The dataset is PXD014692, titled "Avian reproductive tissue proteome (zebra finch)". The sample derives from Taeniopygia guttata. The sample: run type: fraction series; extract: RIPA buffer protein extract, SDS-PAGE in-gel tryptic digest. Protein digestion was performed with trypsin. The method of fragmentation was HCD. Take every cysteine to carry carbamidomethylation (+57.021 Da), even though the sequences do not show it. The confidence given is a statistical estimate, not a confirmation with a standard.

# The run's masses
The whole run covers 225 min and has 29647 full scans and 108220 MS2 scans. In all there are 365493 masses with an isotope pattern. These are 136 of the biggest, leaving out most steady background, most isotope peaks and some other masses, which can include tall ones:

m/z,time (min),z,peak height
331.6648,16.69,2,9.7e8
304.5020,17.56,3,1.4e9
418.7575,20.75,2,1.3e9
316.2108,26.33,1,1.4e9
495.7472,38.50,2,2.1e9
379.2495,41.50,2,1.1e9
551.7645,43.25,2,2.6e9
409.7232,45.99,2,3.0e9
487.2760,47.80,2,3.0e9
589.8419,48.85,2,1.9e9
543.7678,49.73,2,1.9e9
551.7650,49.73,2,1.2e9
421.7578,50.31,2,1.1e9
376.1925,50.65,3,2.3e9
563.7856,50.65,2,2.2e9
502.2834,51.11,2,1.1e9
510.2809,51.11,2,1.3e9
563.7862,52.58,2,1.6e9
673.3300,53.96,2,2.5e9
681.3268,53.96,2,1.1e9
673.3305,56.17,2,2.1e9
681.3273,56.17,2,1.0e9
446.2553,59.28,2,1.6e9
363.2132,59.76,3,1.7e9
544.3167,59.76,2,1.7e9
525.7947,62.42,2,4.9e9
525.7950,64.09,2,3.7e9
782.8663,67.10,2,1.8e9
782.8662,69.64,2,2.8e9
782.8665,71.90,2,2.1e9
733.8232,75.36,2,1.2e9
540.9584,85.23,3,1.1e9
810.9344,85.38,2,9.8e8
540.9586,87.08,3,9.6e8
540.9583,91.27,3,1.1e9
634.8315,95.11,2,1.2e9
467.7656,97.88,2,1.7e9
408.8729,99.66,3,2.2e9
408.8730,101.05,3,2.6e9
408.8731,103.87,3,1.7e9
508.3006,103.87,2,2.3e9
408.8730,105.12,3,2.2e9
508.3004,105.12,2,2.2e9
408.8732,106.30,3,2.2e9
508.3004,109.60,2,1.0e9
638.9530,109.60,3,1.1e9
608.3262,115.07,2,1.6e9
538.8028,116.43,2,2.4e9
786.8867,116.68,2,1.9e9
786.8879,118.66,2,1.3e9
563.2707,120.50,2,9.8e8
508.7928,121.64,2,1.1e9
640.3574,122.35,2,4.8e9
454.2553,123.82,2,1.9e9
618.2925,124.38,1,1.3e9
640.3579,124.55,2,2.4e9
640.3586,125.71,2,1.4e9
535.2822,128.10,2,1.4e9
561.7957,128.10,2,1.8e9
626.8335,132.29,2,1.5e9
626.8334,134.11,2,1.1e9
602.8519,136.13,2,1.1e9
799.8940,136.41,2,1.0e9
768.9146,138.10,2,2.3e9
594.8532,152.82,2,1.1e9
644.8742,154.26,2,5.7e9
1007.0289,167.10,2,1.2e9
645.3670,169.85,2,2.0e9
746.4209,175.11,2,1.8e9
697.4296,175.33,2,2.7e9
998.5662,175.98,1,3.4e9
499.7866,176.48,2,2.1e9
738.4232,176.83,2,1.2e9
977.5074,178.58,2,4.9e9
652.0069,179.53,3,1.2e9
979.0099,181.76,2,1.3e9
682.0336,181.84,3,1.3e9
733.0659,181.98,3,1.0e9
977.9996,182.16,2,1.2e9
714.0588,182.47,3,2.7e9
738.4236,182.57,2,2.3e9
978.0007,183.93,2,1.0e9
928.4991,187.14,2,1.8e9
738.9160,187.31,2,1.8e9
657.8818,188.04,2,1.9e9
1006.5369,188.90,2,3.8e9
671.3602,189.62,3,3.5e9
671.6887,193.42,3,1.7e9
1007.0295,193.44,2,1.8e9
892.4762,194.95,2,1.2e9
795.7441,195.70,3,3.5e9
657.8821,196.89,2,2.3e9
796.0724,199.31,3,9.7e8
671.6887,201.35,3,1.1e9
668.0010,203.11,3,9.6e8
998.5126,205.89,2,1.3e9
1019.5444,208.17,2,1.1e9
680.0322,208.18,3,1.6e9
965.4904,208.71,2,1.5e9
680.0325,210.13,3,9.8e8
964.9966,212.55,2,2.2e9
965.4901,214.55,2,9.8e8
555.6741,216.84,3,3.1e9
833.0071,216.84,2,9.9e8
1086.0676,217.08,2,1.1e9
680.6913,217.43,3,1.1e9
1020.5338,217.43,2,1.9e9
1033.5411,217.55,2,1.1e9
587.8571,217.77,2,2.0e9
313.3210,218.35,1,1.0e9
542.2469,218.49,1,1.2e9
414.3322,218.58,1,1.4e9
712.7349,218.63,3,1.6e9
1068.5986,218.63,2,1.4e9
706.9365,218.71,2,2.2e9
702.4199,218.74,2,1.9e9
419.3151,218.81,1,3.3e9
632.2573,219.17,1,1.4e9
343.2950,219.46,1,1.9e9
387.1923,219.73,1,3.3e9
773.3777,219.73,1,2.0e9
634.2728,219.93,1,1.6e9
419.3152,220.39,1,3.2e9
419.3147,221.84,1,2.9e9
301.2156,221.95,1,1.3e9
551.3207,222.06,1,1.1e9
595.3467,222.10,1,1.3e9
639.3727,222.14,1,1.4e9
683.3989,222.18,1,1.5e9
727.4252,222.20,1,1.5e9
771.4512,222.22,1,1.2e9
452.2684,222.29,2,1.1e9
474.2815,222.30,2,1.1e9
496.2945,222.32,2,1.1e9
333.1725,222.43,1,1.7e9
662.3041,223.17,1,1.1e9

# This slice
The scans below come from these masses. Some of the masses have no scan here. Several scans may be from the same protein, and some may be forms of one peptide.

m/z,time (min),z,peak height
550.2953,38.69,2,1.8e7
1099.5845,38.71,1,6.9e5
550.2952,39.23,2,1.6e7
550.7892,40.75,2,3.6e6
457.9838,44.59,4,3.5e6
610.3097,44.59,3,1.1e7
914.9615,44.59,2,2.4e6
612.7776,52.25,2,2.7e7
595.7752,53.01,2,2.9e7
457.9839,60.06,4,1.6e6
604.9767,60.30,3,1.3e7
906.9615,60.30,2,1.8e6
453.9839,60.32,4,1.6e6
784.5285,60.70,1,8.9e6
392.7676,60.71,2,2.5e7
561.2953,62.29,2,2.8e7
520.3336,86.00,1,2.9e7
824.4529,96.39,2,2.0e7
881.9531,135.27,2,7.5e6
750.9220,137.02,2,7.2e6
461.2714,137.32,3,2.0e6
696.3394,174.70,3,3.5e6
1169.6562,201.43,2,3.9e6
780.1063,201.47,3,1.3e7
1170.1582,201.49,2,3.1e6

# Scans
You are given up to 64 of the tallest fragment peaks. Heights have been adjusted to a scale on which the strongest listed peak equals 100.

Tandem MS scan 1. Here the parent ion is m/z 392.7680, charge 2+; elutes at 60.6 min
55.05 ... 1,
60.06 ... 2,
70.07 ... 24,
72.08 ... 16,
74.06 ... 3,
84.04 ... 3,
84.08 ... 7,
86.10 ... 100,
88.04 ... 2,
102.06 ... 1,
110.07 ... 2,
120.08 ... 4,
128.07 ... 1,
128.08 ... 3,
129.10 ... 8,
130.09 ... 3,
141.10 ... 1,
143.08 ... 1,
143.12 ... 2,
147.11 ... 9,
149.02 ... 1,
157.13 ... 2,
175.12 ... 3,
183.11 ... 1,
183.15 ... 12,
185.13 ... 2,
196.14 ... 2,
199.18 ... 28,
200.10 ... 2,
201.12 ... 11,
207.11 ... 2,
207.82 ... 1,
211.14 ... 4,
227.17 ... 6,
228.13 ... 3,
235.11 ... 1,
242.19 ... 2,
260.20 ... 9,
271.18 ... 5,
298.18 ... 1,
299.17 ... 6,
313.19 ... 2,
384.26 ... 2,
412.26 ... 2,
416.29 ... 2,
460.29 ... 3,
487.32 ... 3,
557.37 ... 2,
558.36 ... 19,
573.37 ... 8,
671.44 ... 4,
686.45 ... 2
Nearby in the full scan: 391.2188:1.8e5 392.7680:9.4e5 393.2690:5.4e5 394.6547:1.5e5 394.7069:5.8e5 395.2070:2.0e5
Suggested sequence: LLAAGVLK (prob. 99%)
From: Histone H5 (LOC100229126, H0ZJS9)
Marked peaks: 72.08 imm V, 84.08 imm K-NH3, 86.10 imm L/I, 129.10 y1-H2O, 130.09 y1-NH3, 143.08 int. AA, 147.11 y1, 157.13 int. LA-CO, 185.13 int. LA, 199.18 a2, 200.10 int. AAG, 227.17 b2, 228.13 int. AGV, 242.19 y2-H2O, 260.20 y2, 271.18 y6-NH3^2, 299.17 int. AAGV, 313.19 int. LAAG, 384.26 precursor-NH3^2, 416.29 y4, 487.32 y5, 558.36 y6, 671.44 y7

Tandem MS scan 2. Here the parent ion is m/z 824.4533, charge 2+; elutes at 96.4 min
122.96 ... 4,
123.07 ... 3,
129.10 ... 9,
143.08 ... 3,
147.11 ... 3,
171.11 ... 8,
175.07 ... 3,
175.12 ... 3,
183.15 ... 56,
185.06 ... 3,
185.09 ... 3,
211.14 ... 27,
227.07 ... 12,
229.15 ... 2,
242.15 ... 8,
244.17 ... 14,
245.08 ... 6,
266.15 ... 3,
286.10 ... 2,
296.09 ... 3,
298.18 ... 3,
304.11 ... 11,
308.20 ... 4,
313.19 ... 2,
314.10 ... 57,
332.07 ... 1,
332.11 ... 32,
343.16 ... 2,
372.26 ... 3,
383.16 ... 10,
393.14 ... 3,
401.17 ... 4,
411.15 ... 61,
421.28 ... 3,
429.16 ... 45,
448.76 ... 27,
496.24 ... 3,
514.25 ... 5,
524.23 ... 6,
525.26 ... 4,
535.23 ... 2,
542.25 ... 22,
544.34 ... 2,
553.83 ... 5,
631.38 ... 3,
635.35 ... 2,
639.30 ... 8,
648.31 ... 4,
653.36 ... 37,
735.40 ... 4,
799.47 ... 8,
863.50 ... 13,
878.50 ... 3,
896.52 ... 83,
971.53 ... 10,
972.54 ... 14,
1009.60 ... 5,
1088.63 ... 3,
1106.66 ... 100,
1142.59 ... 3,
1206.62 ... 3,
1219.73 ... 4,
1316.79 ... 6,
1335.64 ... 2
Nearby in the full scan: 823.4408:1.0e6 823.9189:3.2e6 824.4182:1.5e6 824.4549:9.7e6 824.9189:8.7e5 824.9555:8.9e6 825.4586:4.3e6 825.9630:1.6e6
Suggested sequence: [Acetyl]-SDSPIPLPPASATKPK (prob. 99%)
From: Histone H5 (LOC100229126, H0ZJS9)
Marked peaks: 129.10 y1-H2O, 147.11 y1, 183.15 int. PI-CO, 185.09 int. SP, 211.14 int. PI, 227.07 b2-H2O, 244.17 y2, 245.08 b2, 266.15 int. PPA, 298.18 int. SPI, 304.11 a3, 308.20 int. PIP, 314.10 b3-H2O, 332.11 b3, 372.26 y3, 401.17 a4, 411.15 b4-H2O, 421.28 int. PIPL, 429.16 b4, 448.76 y9^2, 514.25 a5, 524.23 b5-H2O, 542.25 b5, 544.34 y5, 553.83 y11^2, 631.38 y6, 639.30 b6, 799.47 y8, 878.50 y9-H2O, 896.52 y9, 1009.60 y10, 1106.66 y11, 1219.73 y12, 1316.79 y13

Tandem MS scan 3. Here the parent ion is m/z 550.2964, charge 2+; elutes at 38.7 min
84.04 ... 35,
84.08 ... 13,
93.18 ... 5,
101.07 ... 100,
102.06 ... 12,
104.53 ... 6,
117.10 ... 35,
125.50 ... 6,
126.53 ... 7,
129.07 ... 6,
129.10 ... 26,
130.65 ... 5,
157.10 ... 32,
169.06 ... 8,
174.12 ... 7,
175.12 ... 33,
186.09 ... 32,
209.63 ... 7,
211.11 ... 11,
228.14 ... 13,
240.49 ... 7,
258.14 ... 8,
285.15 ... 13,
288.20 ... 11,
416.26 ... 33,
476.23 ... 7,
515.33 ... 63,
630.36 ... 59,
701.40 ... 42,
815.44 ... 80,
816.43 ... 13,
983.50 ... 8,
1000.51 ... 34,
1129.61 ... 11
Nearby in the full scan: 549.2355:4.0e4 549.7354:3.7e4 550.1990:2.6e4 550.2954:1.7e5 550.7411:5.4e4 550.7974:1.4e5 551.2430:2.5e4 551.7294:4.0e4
Suggested sequence: VGQNADVQIR (prob. 99%)
From: Histone H5 (LOC100229126, H0ZJS9)
Marked peaks: 84.04 imm Q-NH3, 101.07 imm Q, 129.10 a2, 157.10 b2, 175.12 y1, 186.09 int. GQ, 228.14 int. VQ, 285.15 b3, 288.20 y2, 416.26 y3, 515.33 y4, 630.36 y5, 701.40 y6, 815.44 y7, 983.50 y9-NH3, 1000.51 y9

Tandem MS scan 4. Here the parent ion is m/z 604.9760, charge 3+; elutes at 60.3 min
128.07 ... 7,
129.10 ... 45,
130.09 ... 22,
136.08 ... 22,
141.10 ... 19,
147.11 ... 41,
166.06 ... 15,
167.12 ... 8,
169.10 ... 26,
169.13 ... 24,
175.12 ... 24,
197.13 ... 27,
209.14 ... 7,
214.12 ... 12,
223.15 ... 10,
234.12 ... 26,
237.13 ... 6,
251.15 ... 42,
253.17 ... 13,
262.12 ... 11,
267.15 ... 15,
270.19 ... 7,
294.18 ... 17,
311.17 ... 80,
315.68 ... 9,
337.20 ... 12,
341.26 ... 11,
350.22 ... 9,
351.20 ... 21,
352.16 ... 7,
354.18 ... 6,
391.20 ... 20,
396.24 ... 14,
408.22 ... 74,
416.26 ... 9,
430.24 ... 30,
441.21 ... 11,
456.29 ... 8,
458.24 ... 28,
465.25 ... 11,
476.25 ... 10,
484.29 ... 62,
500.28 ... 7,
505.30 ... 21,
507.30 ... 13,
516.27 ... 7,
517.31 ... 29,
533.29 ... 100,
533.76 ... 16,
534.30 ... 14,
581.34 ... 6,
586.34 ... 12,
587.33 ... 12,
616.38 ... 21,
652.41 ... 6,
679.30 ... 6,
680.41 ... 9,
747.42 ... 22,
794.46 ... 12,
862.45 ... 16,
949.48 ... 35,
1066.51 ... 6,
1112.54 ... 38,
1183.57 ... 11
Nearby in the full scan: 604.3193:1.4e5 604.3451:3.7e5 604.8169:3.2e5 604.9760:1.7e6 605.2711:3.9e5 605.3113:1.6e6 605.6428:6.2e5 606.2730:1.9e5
Suggested sequence: RPAAHPAYSDMVTAAVR (prob. 99%)
From: Histone H5 (LOC100229126, H0ZJS9)
Marked peaks: 136.08 imm Y, 175.12 y1, 237.13 b2-NH3, 267.15 b5^2, 315.68 b6^2, 351.20 b7^2, 396.24 b4, 416.26 y4, 476.25 b9^2, 500.28 y5-NH3, 505.30 a5, 516.27 b5-NH3, 517.31 y5, 533.29 b5, 533.76 b10^2, 616.38 y6, 747.42 y7, 862.45 y8, 949.48 y9, 1066.51 b10, 1112.54 y10, 1183.57 y11

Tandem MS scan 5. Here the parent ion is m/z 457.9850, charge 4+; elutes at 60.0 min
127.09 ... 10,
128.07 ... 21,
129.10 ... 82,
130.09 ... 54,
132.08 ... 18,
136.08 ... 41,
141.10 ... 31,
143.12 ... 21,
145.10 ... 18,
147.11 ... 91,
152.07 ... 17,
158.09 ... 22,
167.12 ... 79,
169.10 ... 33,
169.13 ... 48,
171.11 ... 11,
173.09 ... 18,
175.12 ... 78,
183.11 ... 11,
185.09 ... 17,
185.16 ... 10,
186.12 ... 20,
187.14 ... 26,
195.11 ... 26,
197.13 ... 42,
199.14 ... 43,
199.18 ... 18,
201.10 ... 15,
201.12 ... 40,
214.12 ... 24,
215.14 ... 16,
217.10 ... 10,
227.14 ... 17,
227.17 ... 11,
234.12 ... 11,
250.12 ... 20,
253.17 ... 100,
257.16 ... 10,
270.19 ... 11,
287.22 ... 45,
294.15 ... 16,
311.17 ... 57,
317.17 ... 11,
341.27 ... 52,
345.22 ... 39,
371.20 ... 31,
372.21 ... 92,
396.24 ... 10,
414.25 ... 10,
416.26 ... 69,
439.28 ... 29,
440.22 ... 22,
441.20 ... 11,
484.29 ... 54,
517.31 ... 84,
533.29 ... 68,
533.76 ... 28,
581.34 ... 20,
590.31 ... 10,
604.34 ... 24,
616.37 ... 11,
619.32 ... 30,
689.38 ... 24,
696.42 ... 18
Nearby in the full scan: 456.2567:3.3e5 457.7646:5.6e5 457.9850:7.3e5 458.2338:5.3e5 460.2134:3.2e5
Compared with scan 4, this peptide measures about 16.00 Da heavier. Shared peaks include that scan's b4, b5, b10^2, y1, y4, y5 and y6.
Suggested sequence: RPAAHPAYSDM[Oxidation]VTAAVR (prob. 99%)
From: Histone H5 (LOC100229126, H0ZJS9)
Marked peaks: 136.08 imm Y, 158.09 y1-NH3, 175.12 y1, 257.16 y2-NH3, 345.22 y3, 396.24 b4, 416.26 y4, 517.31 y5, 533.29 b5, 533.76 b10^2, 616.37 y6

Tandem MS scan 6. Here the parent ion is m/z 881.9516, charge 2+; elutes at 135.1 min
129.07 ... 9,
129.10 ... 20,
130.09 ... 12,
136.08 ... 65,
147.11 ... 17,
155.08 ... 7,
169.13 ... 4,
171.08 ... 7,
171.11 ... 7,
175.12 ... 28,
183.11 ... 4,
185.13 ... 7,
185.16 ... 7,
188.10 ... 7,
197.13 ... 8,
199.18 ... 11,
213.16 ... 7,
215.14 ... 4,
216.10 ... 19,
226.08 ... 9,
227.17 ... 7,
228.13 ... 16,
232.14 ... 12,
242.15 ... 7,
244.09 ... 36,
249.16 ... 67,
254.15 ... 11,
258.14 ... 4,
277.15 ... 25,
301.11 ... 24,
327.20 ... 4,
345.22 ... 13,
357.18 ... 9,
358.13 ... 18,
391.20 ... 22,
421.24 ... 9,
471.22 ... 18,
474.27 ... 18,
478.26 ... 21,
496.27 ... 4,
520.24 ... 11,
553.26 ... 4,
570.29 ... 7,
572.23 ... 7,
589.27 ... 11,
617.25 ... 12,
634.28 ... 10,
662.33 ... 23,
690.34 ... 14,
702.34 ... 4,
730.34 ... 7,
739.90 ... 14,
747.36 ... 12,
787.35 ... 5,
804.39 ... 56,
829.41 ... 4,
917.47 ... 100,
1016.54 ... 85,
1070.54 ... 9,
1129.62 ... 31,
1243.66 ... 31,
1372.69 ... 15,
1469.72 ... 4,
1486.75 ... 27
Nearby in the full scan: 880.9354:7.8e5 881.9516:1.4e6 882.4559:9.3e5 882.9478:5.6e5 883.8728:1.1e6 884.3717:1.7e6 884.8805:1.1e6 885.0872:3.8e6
Suggested sequence: YINENLVINTDELGR (prob. 99%)
From: T-complex protein 1 subunit alpha (TCP1, H0ZMD5)
Marked peaks: 136.08 imm Y, 171.11 int. LG, 175.12 y1, 185.16 int. LV-CO, 188.10 int. NT-CO, 213.16 int. LV, 216.10 int. NT, 226.08 int. NE-H2O, 228.13 int. IN, 232.14 y2, 244.09 int. NE, 249.16 a2, 277.15 b2, 327.20 int. NLV, 345.22 y3, 357.18 int. INE, 358.13 int. NEN, 391.20 b3, 471.22 int. INEN, 474.27 y4, 520.24 b4, 617.25 b5-NH3, 634.28 b5, 690.34 y6, 730.34 b6-NH3, 747.36 b6, 804.39 y7, 829.41 b7-NH3, 917.47 y8, 1016.54 y9, 1129.62 y10, 1243.66 y11, 1372.69 y12, 1469.72 y13-NH3, 1486.75 y13

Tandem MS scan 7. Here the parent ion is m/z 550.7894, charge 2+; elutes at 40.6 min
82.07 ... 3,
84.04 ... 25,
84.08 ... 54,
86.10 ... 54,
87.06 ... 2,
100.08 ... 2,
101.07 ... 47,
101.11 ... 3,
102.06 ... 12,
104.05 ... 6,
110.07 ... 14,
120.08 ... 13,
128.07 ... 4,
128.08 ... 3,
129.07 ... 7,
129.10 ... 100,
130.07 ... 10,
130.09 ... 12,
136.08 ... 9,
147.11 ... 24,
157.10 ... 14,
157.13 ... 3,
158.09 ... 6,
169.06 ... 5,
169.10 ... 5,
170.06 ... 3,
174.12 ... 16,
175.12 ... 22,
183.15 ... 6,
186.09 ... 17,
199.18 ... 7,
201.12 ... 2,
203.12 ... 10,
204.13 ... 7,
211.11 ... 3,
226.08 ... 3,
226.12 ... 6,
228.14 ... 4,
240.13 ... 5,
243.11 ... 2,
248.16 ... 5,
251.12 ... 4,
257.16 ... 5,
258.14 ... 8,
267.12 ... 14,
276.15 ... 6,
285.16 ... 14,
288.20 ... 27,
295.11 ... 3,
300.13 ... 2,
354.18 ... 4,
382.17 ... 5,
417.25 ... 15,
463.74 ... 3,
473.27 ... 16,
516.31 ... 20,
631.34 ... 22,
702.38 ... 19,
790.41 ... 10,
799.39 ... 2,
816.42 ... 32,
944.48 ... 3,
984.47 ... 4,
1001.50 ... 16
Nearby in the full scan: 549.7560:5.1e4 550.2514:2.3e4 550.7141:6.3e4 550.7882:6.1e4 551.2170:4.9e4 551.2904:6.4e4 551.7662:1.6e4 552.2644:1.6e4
Relative to scan 3, the neutral mass is about 0.99 Da heavier. The peaks in common include scan 3's b2, b3, y1 and y2. Moved by the same mass: that scan's y3 to 417.25, y4 to 516.31, y5 to 631.34, y6 to 702.38, y7 to 816.42.
Suggested sequence: VGQNADVQ[Deamidated]IR (prob. 99%)
From: Histone H5 (LOC100229126, H0ZJS9)
Marked peaks: 84.04 imm Q-NH3, 86.10 imm L/I, 87.06 imm N, 101.07 imm Q, 129.10 a2, 157.10 b2, 158.09 y1-NH3, 175.12 y1, 186.09 int. GQ, 243.11 int. QN, 257.16 a3, 285.16 b3, 288.20 y2, 300.13 int. GQN, 382.17 b4-NH3, 417.25 y3, 463.74 y8-H2O^2, 516.31 y4, 631.34 y5, 702.38 y6, 816.42 y7, 944.48 y8, 984.47 y9-NH3, 1001.50 y9

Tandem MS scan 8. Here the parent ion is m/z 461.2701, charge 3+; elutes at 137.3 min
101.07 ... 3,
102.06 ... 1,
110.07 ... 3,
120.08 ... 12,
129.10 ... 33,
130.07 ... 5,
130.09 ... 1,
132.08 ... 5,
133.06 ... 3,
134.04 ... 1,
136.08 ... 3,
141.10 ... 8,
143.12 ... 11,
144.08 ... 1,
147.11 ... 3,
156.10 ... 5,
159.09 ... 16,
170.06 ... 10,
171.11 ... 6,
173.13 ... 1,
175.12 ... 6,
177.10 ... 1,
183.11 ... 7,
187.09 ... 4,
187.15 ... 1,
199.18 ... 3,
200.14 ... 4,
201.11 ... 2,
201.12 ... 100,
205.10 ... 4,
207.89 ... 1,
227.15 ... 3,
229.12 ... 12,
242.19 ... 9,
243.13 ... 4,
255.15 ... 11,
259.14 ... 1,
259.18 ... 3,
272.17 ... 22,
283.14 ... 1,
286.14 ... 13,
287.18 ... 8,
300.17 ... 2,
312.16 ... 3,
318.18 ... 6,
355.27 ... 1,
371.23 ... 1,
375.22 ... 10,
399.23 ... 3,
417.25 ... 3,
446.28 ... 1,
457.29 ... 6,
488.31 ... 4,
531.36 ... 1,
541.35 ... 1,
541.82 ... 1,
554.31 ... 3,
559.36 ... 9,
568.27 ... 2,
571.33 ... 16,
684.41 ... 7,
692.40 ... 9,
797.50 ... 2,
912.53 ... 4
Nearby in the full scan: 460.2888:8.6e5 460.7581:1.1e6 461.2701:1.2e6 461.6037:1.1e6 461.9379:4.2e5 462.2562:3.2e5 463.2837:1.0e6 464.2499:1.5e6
Suggested sequence: WIGLDLINGKPR (prob. 99%)
From: T-complex protein 1 subunit alpha (TCP1, H0ZMD5)
Marked peaks: 159.09 imm W, 175.12 y1, 255.15 y2-NH3, 272.17 y2, 286.14 int. GLD, 300.17 b2, 399.23 int. IGLD, 457.29 y4, 541.82 y10^2, 554.31 y5-NH3, 571.33 y5, 684.41 y6, 797.50 y7, 912.53 y8

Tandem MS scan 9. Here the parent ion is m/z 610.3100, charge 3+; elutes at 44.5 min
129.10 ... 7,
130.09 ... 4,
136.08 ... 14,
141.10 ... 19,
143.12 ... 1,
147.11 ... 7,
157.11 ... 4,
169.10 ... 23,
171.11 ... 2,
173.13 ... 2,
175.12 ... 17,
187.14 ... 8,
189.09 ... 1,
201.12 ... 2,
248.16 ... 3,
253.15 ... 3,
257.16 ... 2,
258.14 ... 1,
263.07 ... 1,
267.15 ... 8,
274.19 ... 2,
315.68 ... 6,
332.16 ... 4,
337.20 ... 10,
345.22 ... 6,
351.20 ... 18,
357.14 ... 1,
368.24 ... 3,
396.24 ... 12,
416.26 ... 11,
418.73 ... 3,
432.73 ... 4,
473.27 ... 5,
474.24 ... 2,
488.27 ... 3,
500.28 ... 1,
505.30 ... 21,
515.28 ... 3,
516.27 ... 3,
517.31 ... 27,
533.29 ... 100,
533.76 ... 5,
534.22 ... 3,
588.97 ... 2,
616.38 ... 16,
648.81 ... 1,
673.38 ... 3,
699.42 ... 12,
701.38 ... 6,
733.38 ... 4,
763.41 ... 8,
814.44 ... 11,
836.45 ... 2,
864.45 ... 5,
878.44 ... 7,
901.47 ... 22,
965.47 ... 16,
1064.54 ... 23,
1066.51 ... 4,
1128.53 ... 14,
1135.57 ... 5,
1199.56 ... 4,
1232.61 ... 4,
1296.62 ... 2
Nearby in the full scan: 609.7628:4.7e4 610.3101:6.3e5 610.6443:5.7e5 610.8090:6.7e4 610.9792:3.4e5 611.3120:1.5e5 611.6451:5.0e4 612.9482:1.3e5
Same neutral mass as scan 5, at another charge, but 16 min earlier. Shared peaks include scan 5's b4, b5, b10^2, y1, y3, y4, y5 and y6.
Suggested sequence: RPAAHPAYSDM[Oxidation]VTAAVR (prob. 99%)
From: Histone H5 (LOC100229126, H0ZJS9)
Marked peaks: 136.08 imm Y, 141.10 int. PA-CO, 143.12 int. AV-CO, 157.11 y1-H2O, 169.10 int. PA, 171.11 int. AV, 173.13 int. VT-CO, 175.12 y1, 201.12 int. VT, 257.16 y2-NH3, 258.14 b5-H2O^2, 263.07 int. DM[Oxidation], 267.15 b5^2, 274.19 y2, 315.68 b6^2, 332.16 int. PAY, 345.22 y3, 351.20 b7^2, 368.24 a4, 396.24 b4, 416.26 y4, 432.73 b8^2, 474.24 int. PAAHP, 500.28 y5-NH3, 505.30 a5, 515.28 b5-H2O, 516.27 b5-NH3, 517.31 y5, 533.29 b5, 533.76 b10^2, 534.22 int. PAYSD, 588.97 precursor-CH4SO^3, 616.38 y6, 648.81 y12^2, 673.38 a7, 699.42 y7-CH4SO, 701.38 b7, 763.41 y7, 814.44 y8-CH4SO, 836.45 a8, 864.45 b8, 878.44 y8, 901.47 y9-CH4SO, 965.47 y9, 1064.54 y10-CH4SO, 1066.51 b10, 1128.53 y10, 1135.57 y11-CH4SO, 1199.56 y11, 1296.62 y12

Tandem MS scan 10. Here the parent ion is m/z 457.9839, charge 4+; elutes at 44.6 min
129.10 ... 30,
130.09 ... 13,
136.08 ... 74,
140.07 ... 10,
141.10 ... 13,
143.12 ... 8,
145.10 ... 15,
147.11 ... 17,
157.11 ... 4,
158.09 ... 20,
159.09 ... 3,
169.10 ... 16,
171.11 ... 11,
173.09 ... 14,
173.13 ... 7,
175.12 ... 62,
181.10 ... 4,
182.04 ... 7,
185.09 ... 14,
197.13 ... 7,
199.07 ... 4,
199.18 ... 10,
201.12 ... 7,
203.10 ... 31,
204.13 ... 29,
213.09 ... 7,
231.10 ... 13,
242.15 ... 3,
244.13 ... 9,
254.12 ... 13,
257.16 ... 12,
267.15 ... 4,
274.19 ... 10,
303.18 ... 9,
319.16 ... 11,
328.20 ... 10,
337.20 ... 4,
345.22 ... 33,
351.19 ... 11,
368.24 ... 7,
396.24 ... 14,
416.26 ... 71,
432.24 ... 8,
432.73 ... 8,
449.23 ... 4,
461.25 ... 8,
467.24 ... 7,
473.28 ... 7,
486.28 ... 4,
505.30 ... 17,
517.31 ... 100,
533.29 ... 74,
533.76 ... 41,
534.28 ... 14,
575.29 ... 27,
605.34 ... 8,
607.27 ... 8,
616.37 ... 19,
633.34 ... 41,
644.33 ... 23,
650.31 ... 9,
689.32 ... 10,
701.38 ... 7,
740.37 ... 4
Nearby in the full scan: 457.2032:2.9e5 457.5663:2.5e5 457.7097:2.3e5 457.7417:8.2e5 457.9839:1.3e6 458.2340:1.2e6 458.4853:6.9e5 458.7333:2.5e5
Same neutral mass as scan 9, in a different charge state and at about the same time. The peaks in common include that scan's b8^2, b10^2, y1, y2, y3, y4, y5 and y6.
Suggested sequence: RPAAHPAYSDM[Oxidation]VTAAVR (prob. 99%)
From: Histone H5 (LOC100229126, H0ZJS9)
Marked peaks: 136.08 imm Y, 141.10 int. PA-CO, 143.12 int. AV-CO, 145.10 int. TA-CO, 157.11 y1-H2O, 158.09 y1-NH3, 169.10 int. PA, 171.11 int. AV, 173.09 int. TA, 173.13 int. VT-CO, 175.12 y1, 201.12 int. VT, 242.15 int. AAV, 244.13 int. TAA, 257.16 y2-NH3, 267.15 b5^2, 274.19 y2, 328.20 y3-NH3, 345.22 y3, 351.19 b7^2, 368.24 a4, 396.24 b4, 416.26 y4, 432.73 b8^2, 467.24 b9-H2O^2, 505.30 a5, 517.31 y5, 533.29 b5, 533.76 b10^2, 607.27 b11^2, 616.37 y6, 701.38 b7

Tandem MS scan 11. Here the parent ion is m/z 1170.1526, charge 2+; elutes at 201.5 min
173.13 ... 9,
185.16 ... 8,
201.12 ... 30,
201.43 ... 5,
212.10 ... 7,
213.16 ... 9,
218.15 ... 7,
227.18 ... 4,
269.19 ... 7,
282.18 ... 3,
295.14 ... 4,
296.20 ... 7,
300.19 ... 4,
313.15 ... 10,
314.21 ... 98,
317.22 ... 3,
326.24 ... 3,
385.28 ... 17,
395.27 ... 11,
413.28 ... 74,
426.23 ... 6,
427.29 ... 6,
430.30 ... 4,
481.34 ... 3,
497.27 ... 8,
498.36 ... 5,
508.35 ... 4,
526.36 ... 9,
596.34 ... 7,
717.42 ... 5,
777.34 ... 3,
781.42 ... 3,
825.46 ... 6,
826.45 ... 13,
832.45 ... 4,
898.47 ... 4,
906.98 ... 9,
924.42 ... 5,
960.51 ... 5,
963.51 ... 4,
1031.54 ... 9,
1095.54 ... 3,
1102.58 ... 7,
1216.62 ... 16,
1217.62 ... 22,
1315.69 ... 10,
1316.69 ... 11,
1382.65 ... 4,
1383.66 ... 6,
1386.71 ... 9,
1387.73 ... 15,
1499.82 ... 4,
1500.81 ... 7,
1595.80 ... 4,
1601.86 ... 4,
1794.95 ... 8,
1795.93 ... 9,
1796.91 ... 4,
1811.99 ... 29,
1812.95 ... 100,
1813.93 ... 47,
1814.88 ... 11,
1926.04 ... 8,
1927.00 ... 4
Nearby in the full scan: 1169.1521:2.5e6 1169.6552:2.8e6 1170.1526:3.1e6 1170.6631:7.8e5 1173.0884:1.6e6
Suggested sequence: SLLVIPN[Deamidated]TLAVNAAQDATDLVAK picked at isotope +1 (prob. 50%) / SLLVIPNTLAVN[Deamidated]AAQDATDLVAK picked at isotope +1 (prob. 35%)
From: T-complex protein 1 subunit alpha (TCP1, H0ZMD5)
Marked peaks, assuming the first: 173.13 a2, 185.16 int. LV-CO, 201.12 b2, 213.16 int. LV, 218.15 y2, 227.18 int. LL, 296.20 b3-H2O, 300.19 y3-NH3, 314.21 b3, 317.22 y3, 326.24 int. LLV, 385.28 a4, 395.27 b4-H2O, 413.28 b4, 430.30 y4, 498.36 a5, 508.35 b5-H2O, 526.36 b5, 717.42 y7, 832.45 y8, 898.47 y18-NH3^2, 906.98 y18^2, 960.51 y9, 963.51 y19^2, 1031.54 y10, 1102.58 y11, 1216.62 y12, 1217.62 y12 isotope, 1315.69 y13, 1316.69 y13 isotope, 1386.71 y14, 1387.73 y14 isotope, 1499.82 y15, 1500.81 y15 isotope, 1794.95 y18-H2O, 1795.93 y18-NH3, 1812.95 y18, 1926.04 y19

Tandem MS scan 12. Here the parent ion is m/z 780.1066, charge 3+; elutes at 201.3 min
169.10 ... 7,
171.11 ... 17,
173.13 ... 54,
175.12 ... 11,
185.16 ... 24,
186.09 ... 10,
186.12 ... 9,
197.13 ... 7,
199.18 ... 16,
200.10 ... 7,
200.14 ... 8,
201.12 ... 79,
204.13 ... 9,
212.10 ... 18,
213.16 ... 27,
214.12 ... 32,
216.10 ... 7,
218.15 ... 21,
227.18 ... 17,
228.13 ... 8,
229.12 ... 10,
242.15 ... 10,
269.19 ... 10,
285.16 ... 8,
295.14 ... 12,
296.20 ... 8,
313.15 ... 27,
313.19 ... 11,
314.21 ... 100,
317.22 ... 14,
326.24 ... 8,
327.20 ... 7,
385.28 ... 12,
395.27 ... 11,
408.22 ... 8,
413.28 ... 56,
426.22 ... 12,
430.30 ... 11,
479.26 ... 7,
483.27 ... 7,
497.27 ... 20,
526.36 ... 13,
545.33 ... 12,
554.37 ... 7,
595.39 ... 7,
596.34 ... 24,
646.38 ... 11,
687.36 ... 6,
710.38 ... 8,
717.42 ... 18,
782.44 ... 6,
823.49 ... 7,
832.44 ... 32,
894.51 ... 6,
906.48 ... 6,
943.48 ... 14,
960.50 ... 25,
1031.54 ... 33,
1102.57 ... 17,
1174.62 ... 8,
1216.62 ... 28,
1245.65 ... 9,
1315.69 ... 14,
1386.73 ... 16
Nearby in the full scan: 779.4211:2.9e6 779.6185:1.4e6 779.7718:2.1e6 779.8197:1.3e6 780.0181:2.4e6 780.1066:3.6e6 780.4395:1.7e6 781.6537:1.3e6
Suggested sequence: SLLVIPNTLAVNAAQDATDLVAK picked at isotope +1 (prob. 99%)
From: T-complex protein 1 subunit alpha (TCP1, H0ZMD5)
Marked peaks: 171.11 int. AV, 173.13 a2, 185.16 int. LV-CO, 186.09 int. NA, 186.12 int. VN-CO, 199.18 int. LL-CO, 200.10 int. AQ, 200.14 y2-H2O, 201.12 b2, 212.10 int. PN, 213.16 int. LV, 214.12 int. VN, 216.10 int. NT, 218.15 y2, 227.18 int. LL, 229.12 int. DL, 285.16 int. AVN, 295.14 int. PNT-H2O, 296.20 b3-H2O, 313.15 int. PNT, 314.21 b3, 317.22 y3, 326.24 int. LLV, 385.28 a4, 395.27 b4-H2O, 413.28 b4, 430.30 y4, 497.27 int. PNTLA, 526.36 b5, 545.33 y5, 596.34 int. PNTLAV, 646.38 y6, 717.42 y7, 832.44 y8, 906.48 y18^2, 943.48 y9-NH3, 960.50 y9, 1031.54 y10, 1102.57 y11, 1216.62 y12, 1315.69 y13, 1386.73 y14

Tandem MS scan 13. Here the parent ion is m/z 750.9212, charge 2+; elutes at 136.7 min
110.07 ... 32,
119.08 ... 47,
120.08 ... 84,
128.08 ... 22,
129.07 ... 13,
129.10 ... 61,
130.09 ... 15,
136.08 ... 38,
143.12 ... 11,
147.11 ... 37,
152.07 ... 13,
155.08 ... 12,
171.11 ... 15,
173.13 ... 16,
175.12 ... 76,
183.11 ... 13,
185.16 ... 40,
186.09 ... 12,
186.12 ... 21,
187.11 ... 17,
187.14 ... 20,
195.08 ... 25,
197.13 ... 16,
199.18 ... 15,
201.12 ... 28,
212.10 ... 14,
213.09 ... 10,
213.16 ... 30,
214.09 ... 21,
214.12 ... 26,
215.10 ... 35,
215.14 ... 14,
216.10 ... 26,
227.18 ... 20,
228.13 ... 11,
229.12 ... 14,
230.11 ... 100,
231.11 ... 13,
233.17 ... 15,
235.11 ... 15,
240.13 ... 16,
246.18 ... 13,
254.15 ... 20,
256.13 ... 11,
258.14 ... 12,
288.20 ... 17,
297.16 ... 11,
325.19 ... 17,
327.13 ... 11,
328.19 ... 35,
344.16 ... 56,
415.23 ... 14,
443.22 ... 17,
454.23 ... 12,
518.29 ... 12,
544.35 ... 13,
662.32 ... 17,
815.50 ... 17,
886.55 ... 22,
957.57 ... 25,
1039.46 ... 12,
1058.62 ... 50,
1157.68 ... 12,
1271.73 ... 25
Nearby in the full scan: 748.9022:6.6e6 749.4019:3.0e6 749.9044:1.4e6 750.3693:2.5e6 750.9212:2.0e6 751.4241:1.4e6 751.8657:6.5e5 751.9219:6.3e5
Suggested sequence: TQNVTAASAIANIVK (prob. 99%)
From: T-complex protein 1 subunit alpha (TCP1, H0ZMD5)
Marked peaks: 129.10 y1-H2O, 130.09 y1-NH3, 147.11 y1, 212.10 b2-H2O, 213.09 b2-NH3, 230.11 b2, 246.18 y2, 327.13 b3-NH3, 344.16 b3, 415.23 a4, 443.22 b4, 544.35 y5, 815.50 y8, 957.57 y10, 1058.62 y11, 1157.68 y12, 1271.73 y13

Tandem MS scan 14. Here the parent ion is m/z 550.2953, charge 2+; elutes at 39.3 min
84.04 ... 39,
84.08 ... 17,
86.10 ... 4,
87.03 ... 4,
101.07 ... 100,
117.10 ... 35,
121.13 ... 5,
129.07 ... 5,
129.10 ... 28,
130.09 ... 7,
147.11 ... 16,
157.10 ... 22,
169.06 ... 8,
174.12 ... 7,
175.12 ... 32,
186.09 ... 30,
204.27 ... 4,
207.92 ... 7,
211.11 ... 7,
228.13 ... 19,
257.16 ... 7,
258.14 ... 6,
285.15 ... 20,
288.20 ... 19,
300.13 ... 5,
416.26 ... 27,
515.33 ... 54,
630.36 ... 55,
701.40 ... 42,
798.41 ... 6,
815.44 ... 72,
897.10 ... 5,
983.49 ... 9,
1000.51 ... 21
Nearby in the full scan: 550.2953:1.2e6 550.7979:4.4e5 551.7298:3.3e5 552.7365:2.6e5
Same precursor as scan 3. Shared peaks include scan 3's y1, y2, y3, y4, y5, y6, y7 and y9.
Suggested sequence: VGQNADVQIR (prob. 99%)
From: Histone H5 (LOC100229126, H0ZJS9)
Marked peaks: 84.04 imm Q-NH3, 86.10 imm L/I, 101.07 imm Q, 129.10 a2, 157.10 b2, 175.12 y1, 186.09 int. GQ, 228.13 int. VQ, 257.16 a3, 285.15 b3, 288.20 y2, 300.13 int. GQN, 416.26 y3, 515.33 y4, 630.36 y5, 701.40 y6, 798.41 y7-NH3, 815.44 y7, 983.49 y9-NH3, 1000.51 y9

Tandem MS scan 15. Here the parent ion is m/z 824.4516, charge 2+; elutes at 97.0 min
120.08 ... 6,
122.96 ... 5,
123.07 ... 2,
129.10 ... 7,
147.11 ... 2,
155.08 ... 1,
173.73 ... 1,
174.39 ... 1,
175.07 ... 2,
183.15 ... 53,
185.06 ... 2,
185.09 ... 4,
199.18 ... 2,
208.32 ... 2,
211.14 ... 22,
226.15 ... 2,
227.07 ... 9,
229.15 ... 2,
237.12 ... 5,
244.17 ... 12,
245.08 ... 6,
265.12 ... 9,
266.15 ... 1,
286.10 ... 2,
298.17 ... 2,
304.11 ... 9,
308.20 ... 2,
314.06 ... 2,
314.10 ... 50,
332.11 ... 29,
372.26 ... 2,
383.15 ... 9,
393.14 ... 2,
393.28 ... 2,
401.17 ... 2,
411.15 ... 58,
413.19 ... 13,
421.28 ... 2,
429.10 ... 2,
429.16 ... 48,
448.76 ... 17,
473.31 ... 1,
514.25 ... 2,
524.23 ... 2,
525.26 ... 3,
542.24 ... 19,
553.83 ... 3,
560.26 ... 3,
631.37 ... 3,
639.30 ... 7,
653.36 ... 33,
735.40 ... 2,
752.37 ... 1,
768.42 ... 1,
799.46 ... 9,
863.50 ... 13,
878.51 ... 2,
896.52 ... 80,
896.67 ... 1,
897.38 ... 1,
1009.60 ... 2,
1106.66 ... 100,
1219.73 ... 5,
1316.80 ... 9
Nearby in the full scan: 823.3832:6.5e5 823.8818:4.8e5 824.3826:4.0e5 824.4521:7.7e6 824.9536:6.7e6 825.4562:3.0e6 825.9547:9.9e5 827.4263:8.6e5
Same precursor as scan 2. The peaks in common include that scan's y8, y9, y9^2, y10, y11, y11^2, y12 and y13.
Suggested sequence: [Acetyl]-SDSPIPLPPASATKPK (prob. 99%)
From: Histone H5 (LOC100229126, H0ZJS9)
Marked peaks: 129.10 y1-H2O, 147.11 y1, 183.15 int. PI-CO, 185.09 int. SP, 211.14 int. PI, 226.15 y2-H2O, 227.07 b2-H2O, 244.17 y2, 245.08 b2, 266.15 int. PPA, 298.17 int. SPI, 304.11 a3, 308.20 int. PIP, 314.10 b3-H2O, 332.11 b3, 372.26 y3, 401.17 a4, 411.15 b4-H2O, 421.28 int. PIPL, 429.16 b4, 448.76 y9^2, 473.31 y4, 514.25 a5, 524.23 b5-H2O, 525.26 int. PPASAT, 542.24 b5, 553.83 y11^2, 631.37 y6, 639.30 b6, 799.46 y8, 878.51 y9-H2O, 896.52 y9, 1009.60 y10, 1106.66 y11, 1219.73 y12, 1316.80 y13

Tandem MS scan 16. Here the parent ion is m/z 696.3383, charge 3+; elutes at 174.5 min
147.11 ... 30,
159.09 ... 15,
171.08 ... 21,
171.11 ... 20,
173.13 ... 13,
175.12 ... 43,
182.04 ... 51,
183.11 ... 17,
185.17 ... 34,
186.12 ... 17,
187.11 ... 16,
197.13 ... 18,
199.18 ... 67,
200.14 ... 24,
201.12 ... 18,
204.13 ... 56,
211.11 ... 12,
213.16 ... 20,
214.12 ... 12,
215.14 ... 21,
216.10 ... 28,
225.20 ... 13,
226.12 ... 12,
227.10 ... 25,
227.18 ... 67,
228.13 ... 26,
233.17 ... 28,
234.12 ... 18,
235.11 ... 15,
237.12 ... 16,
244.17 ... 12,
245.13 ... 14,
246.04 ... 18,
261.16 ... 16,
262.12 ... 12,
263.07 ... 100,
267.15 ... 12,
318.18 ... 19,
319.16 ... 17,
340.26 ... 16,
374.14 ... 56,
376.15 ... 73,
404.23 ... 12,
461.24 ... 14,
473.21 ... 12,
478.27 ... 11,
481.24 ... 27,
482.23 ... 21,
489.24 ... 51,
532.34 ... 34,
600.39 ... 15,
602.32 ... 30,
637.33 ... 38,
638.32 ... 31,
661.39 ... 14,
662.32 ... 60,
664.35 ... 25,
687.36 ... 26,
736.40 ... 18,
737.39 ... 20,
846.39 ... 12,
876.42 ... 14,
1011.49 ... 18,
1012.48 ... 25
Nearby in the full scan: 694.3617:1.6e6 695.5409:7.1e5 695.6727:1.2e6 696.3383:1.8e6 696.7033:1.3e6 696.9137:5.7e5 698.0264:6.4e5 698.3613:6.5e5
Suggested sequence: unidentified

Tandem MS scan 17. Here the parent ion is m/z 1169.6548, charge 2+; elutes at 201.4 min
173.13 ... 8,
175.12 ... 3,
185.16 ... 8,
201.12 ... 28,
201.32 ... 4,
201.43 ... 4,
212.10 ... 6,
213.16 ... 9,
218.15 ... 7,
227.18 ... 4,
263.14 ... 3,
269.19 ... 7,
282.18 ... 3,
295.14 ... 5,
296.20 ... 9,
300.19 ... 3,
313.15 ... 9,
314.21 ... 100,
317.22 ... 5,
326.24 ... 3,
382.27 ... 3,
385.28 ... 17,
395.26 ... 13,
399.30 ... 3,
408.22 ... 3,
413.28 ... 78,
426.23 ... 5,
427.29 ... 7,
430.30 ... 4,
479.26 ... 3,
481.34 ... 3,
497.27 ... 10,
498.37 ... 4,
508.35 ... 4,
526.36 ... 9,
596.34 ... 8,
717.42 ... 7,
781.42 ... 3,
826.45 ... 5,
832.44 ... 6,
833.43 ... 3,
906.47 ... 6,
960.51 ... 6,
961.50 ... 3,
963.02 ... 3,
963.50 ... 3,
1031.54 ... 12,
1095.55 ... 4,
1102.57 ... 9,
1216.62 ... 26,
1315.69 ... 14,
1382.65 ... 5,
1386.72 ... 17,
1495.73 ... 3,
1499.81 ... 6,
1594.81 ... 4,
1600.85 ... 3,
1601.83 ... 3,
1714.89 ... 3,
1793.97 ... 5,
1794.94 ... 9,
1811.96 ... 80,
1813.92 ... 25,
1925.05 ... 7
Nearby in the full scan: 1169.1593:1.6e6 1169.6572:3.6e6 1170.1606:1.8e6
Suggested sequence: SLLVIPNTLAVNAAQDATDLVAK picked at isotope +1 (prob. 99%)
From: T-complex protein 1 subunit alpha (TCP1, H0ZMD5)
Marked peaks: 173.13 a2, 185.16 int. LV-CO, 201.12 b2, 212.10 int. PN, 213.16 int. LV, 218.15 y2, 227.18 int. LL, 295.14 int. PNT-H2O, 296.20 b3-H2O, 300.19 y3-NH3, 313.15 int. PNT, 314.21 b3, 317.22 y3, 326.24 int. LLV, 385.28 a4, 395.26 b4-H2O, 413.28 b4, 426.23 int. IPNT, 430.30 y4, 497.27 int. PNTLA, 498.37 a5, 508.35 b5-H2O, 526.36 b5, 596.34 int. PNTLAV, 717.42 y7, 832.44 y8, 906.47 y18^2, 960.51 y9, 963.02 y19^2, 1031.54 y10, 1102.57 y11, 1216.62 y12, 1315.69 y13, 1386.72 y14, 1499.81 y15, 1600.85 y16, 1714.89 y17, 1794.94 y18-NH3, 1811.96 y18, 1925.05 y19

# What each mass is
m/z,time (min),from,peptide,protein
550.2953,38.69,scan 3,VGQNADVQIR,Histone H5 (H0ZJS9)
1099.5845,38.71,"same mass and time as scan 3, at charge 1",VGQNADVQIR,Histone H5 (H0ZJS9)
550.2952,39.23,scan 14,VGQNADVQIR,Histone H5 (H0ZJS9)
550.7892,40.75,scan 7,VGQNADVQ[Deamidated]IR,Histone H5 (H0ZJS9)
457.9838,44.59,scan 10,RPAAHPAYSDM[Oxidation]VTAAVR,Histone H5 (H0ZJS9)
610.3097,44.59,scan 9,RPAAHPAYSDM[Oxidation]VTAAVR,Histone H5 (H0ZJS9)
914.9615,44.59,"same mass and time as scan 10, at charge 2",RPAAHPAYSDM[Oxidation]VTAAVR,Histone H5 (H0ZJS9)
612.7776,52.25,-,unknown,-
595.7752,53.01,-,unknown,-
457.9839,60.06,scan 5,RPAAHPAYSDM[Oxidation]VTAAVR,Histone H5 (H0ZJS9)
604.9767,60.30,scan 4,RPAAHPAYSDMVTAAVR,Histone H5 (H0ZJS9)
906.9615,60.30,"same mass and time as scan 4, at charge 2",RPAAHPAYSDMVTAAVR,Histone H5 (H0ZJS9)
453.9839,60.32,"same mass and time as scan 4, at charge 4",RPAAHPAYSDMVTAAVR,Histone H5 (H0ZJS9)
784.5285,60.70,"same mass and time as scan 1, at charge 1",LLAAGVLK,Histone H5 (H0ZJS9)
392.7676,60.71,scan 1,LLAAGVLK,Histone H5 (H0ZJS9)
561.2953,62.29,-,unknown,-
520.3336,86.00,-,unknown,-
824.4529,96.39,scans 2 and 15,[Acetyl]-SDSPIPLPPASATKPK,Histone H5 (H0ZJS9)
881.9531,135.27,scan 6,YINENLVINTDELGR,TCP1
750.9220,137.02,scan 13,TQNVTAASAIANIVK,TCP1
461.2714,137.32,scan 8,WIGLDLINGKPR,TCP1
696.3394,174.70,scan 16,unknown,-
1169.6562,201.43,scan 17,SLLVIPNTLAVNAAQDATDLVAK picked at isotope +1,TCP1
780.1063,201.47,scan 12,SLLVIPNTLAVNAAQDATDLVAK picked at isotope +1,TCP1
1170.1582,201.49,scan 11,SLLVIPN[Deamidated]TLAVNAAQDATDLVAK picked at isotope +1 (uncertain),TCP1

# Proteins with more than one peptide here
- Scans 1, 2, 3, 4, 5, 7, 9, 10, 14 and 15: 4 peptides of Histone H5 (LOC100229126, H0ZJS9). These scans cover residues 2-17, 24-40, 63-72 and 78-85 of its 192 residues.
- Scans 6, 8, 11, 12, 13 and 17: 4 peptides of T-complex protein 1 subunit alpha (TCP1, H0ZMD5). These scans cover residues 171-185, 283-297, 596-618 and 637-648 of its 708 residues.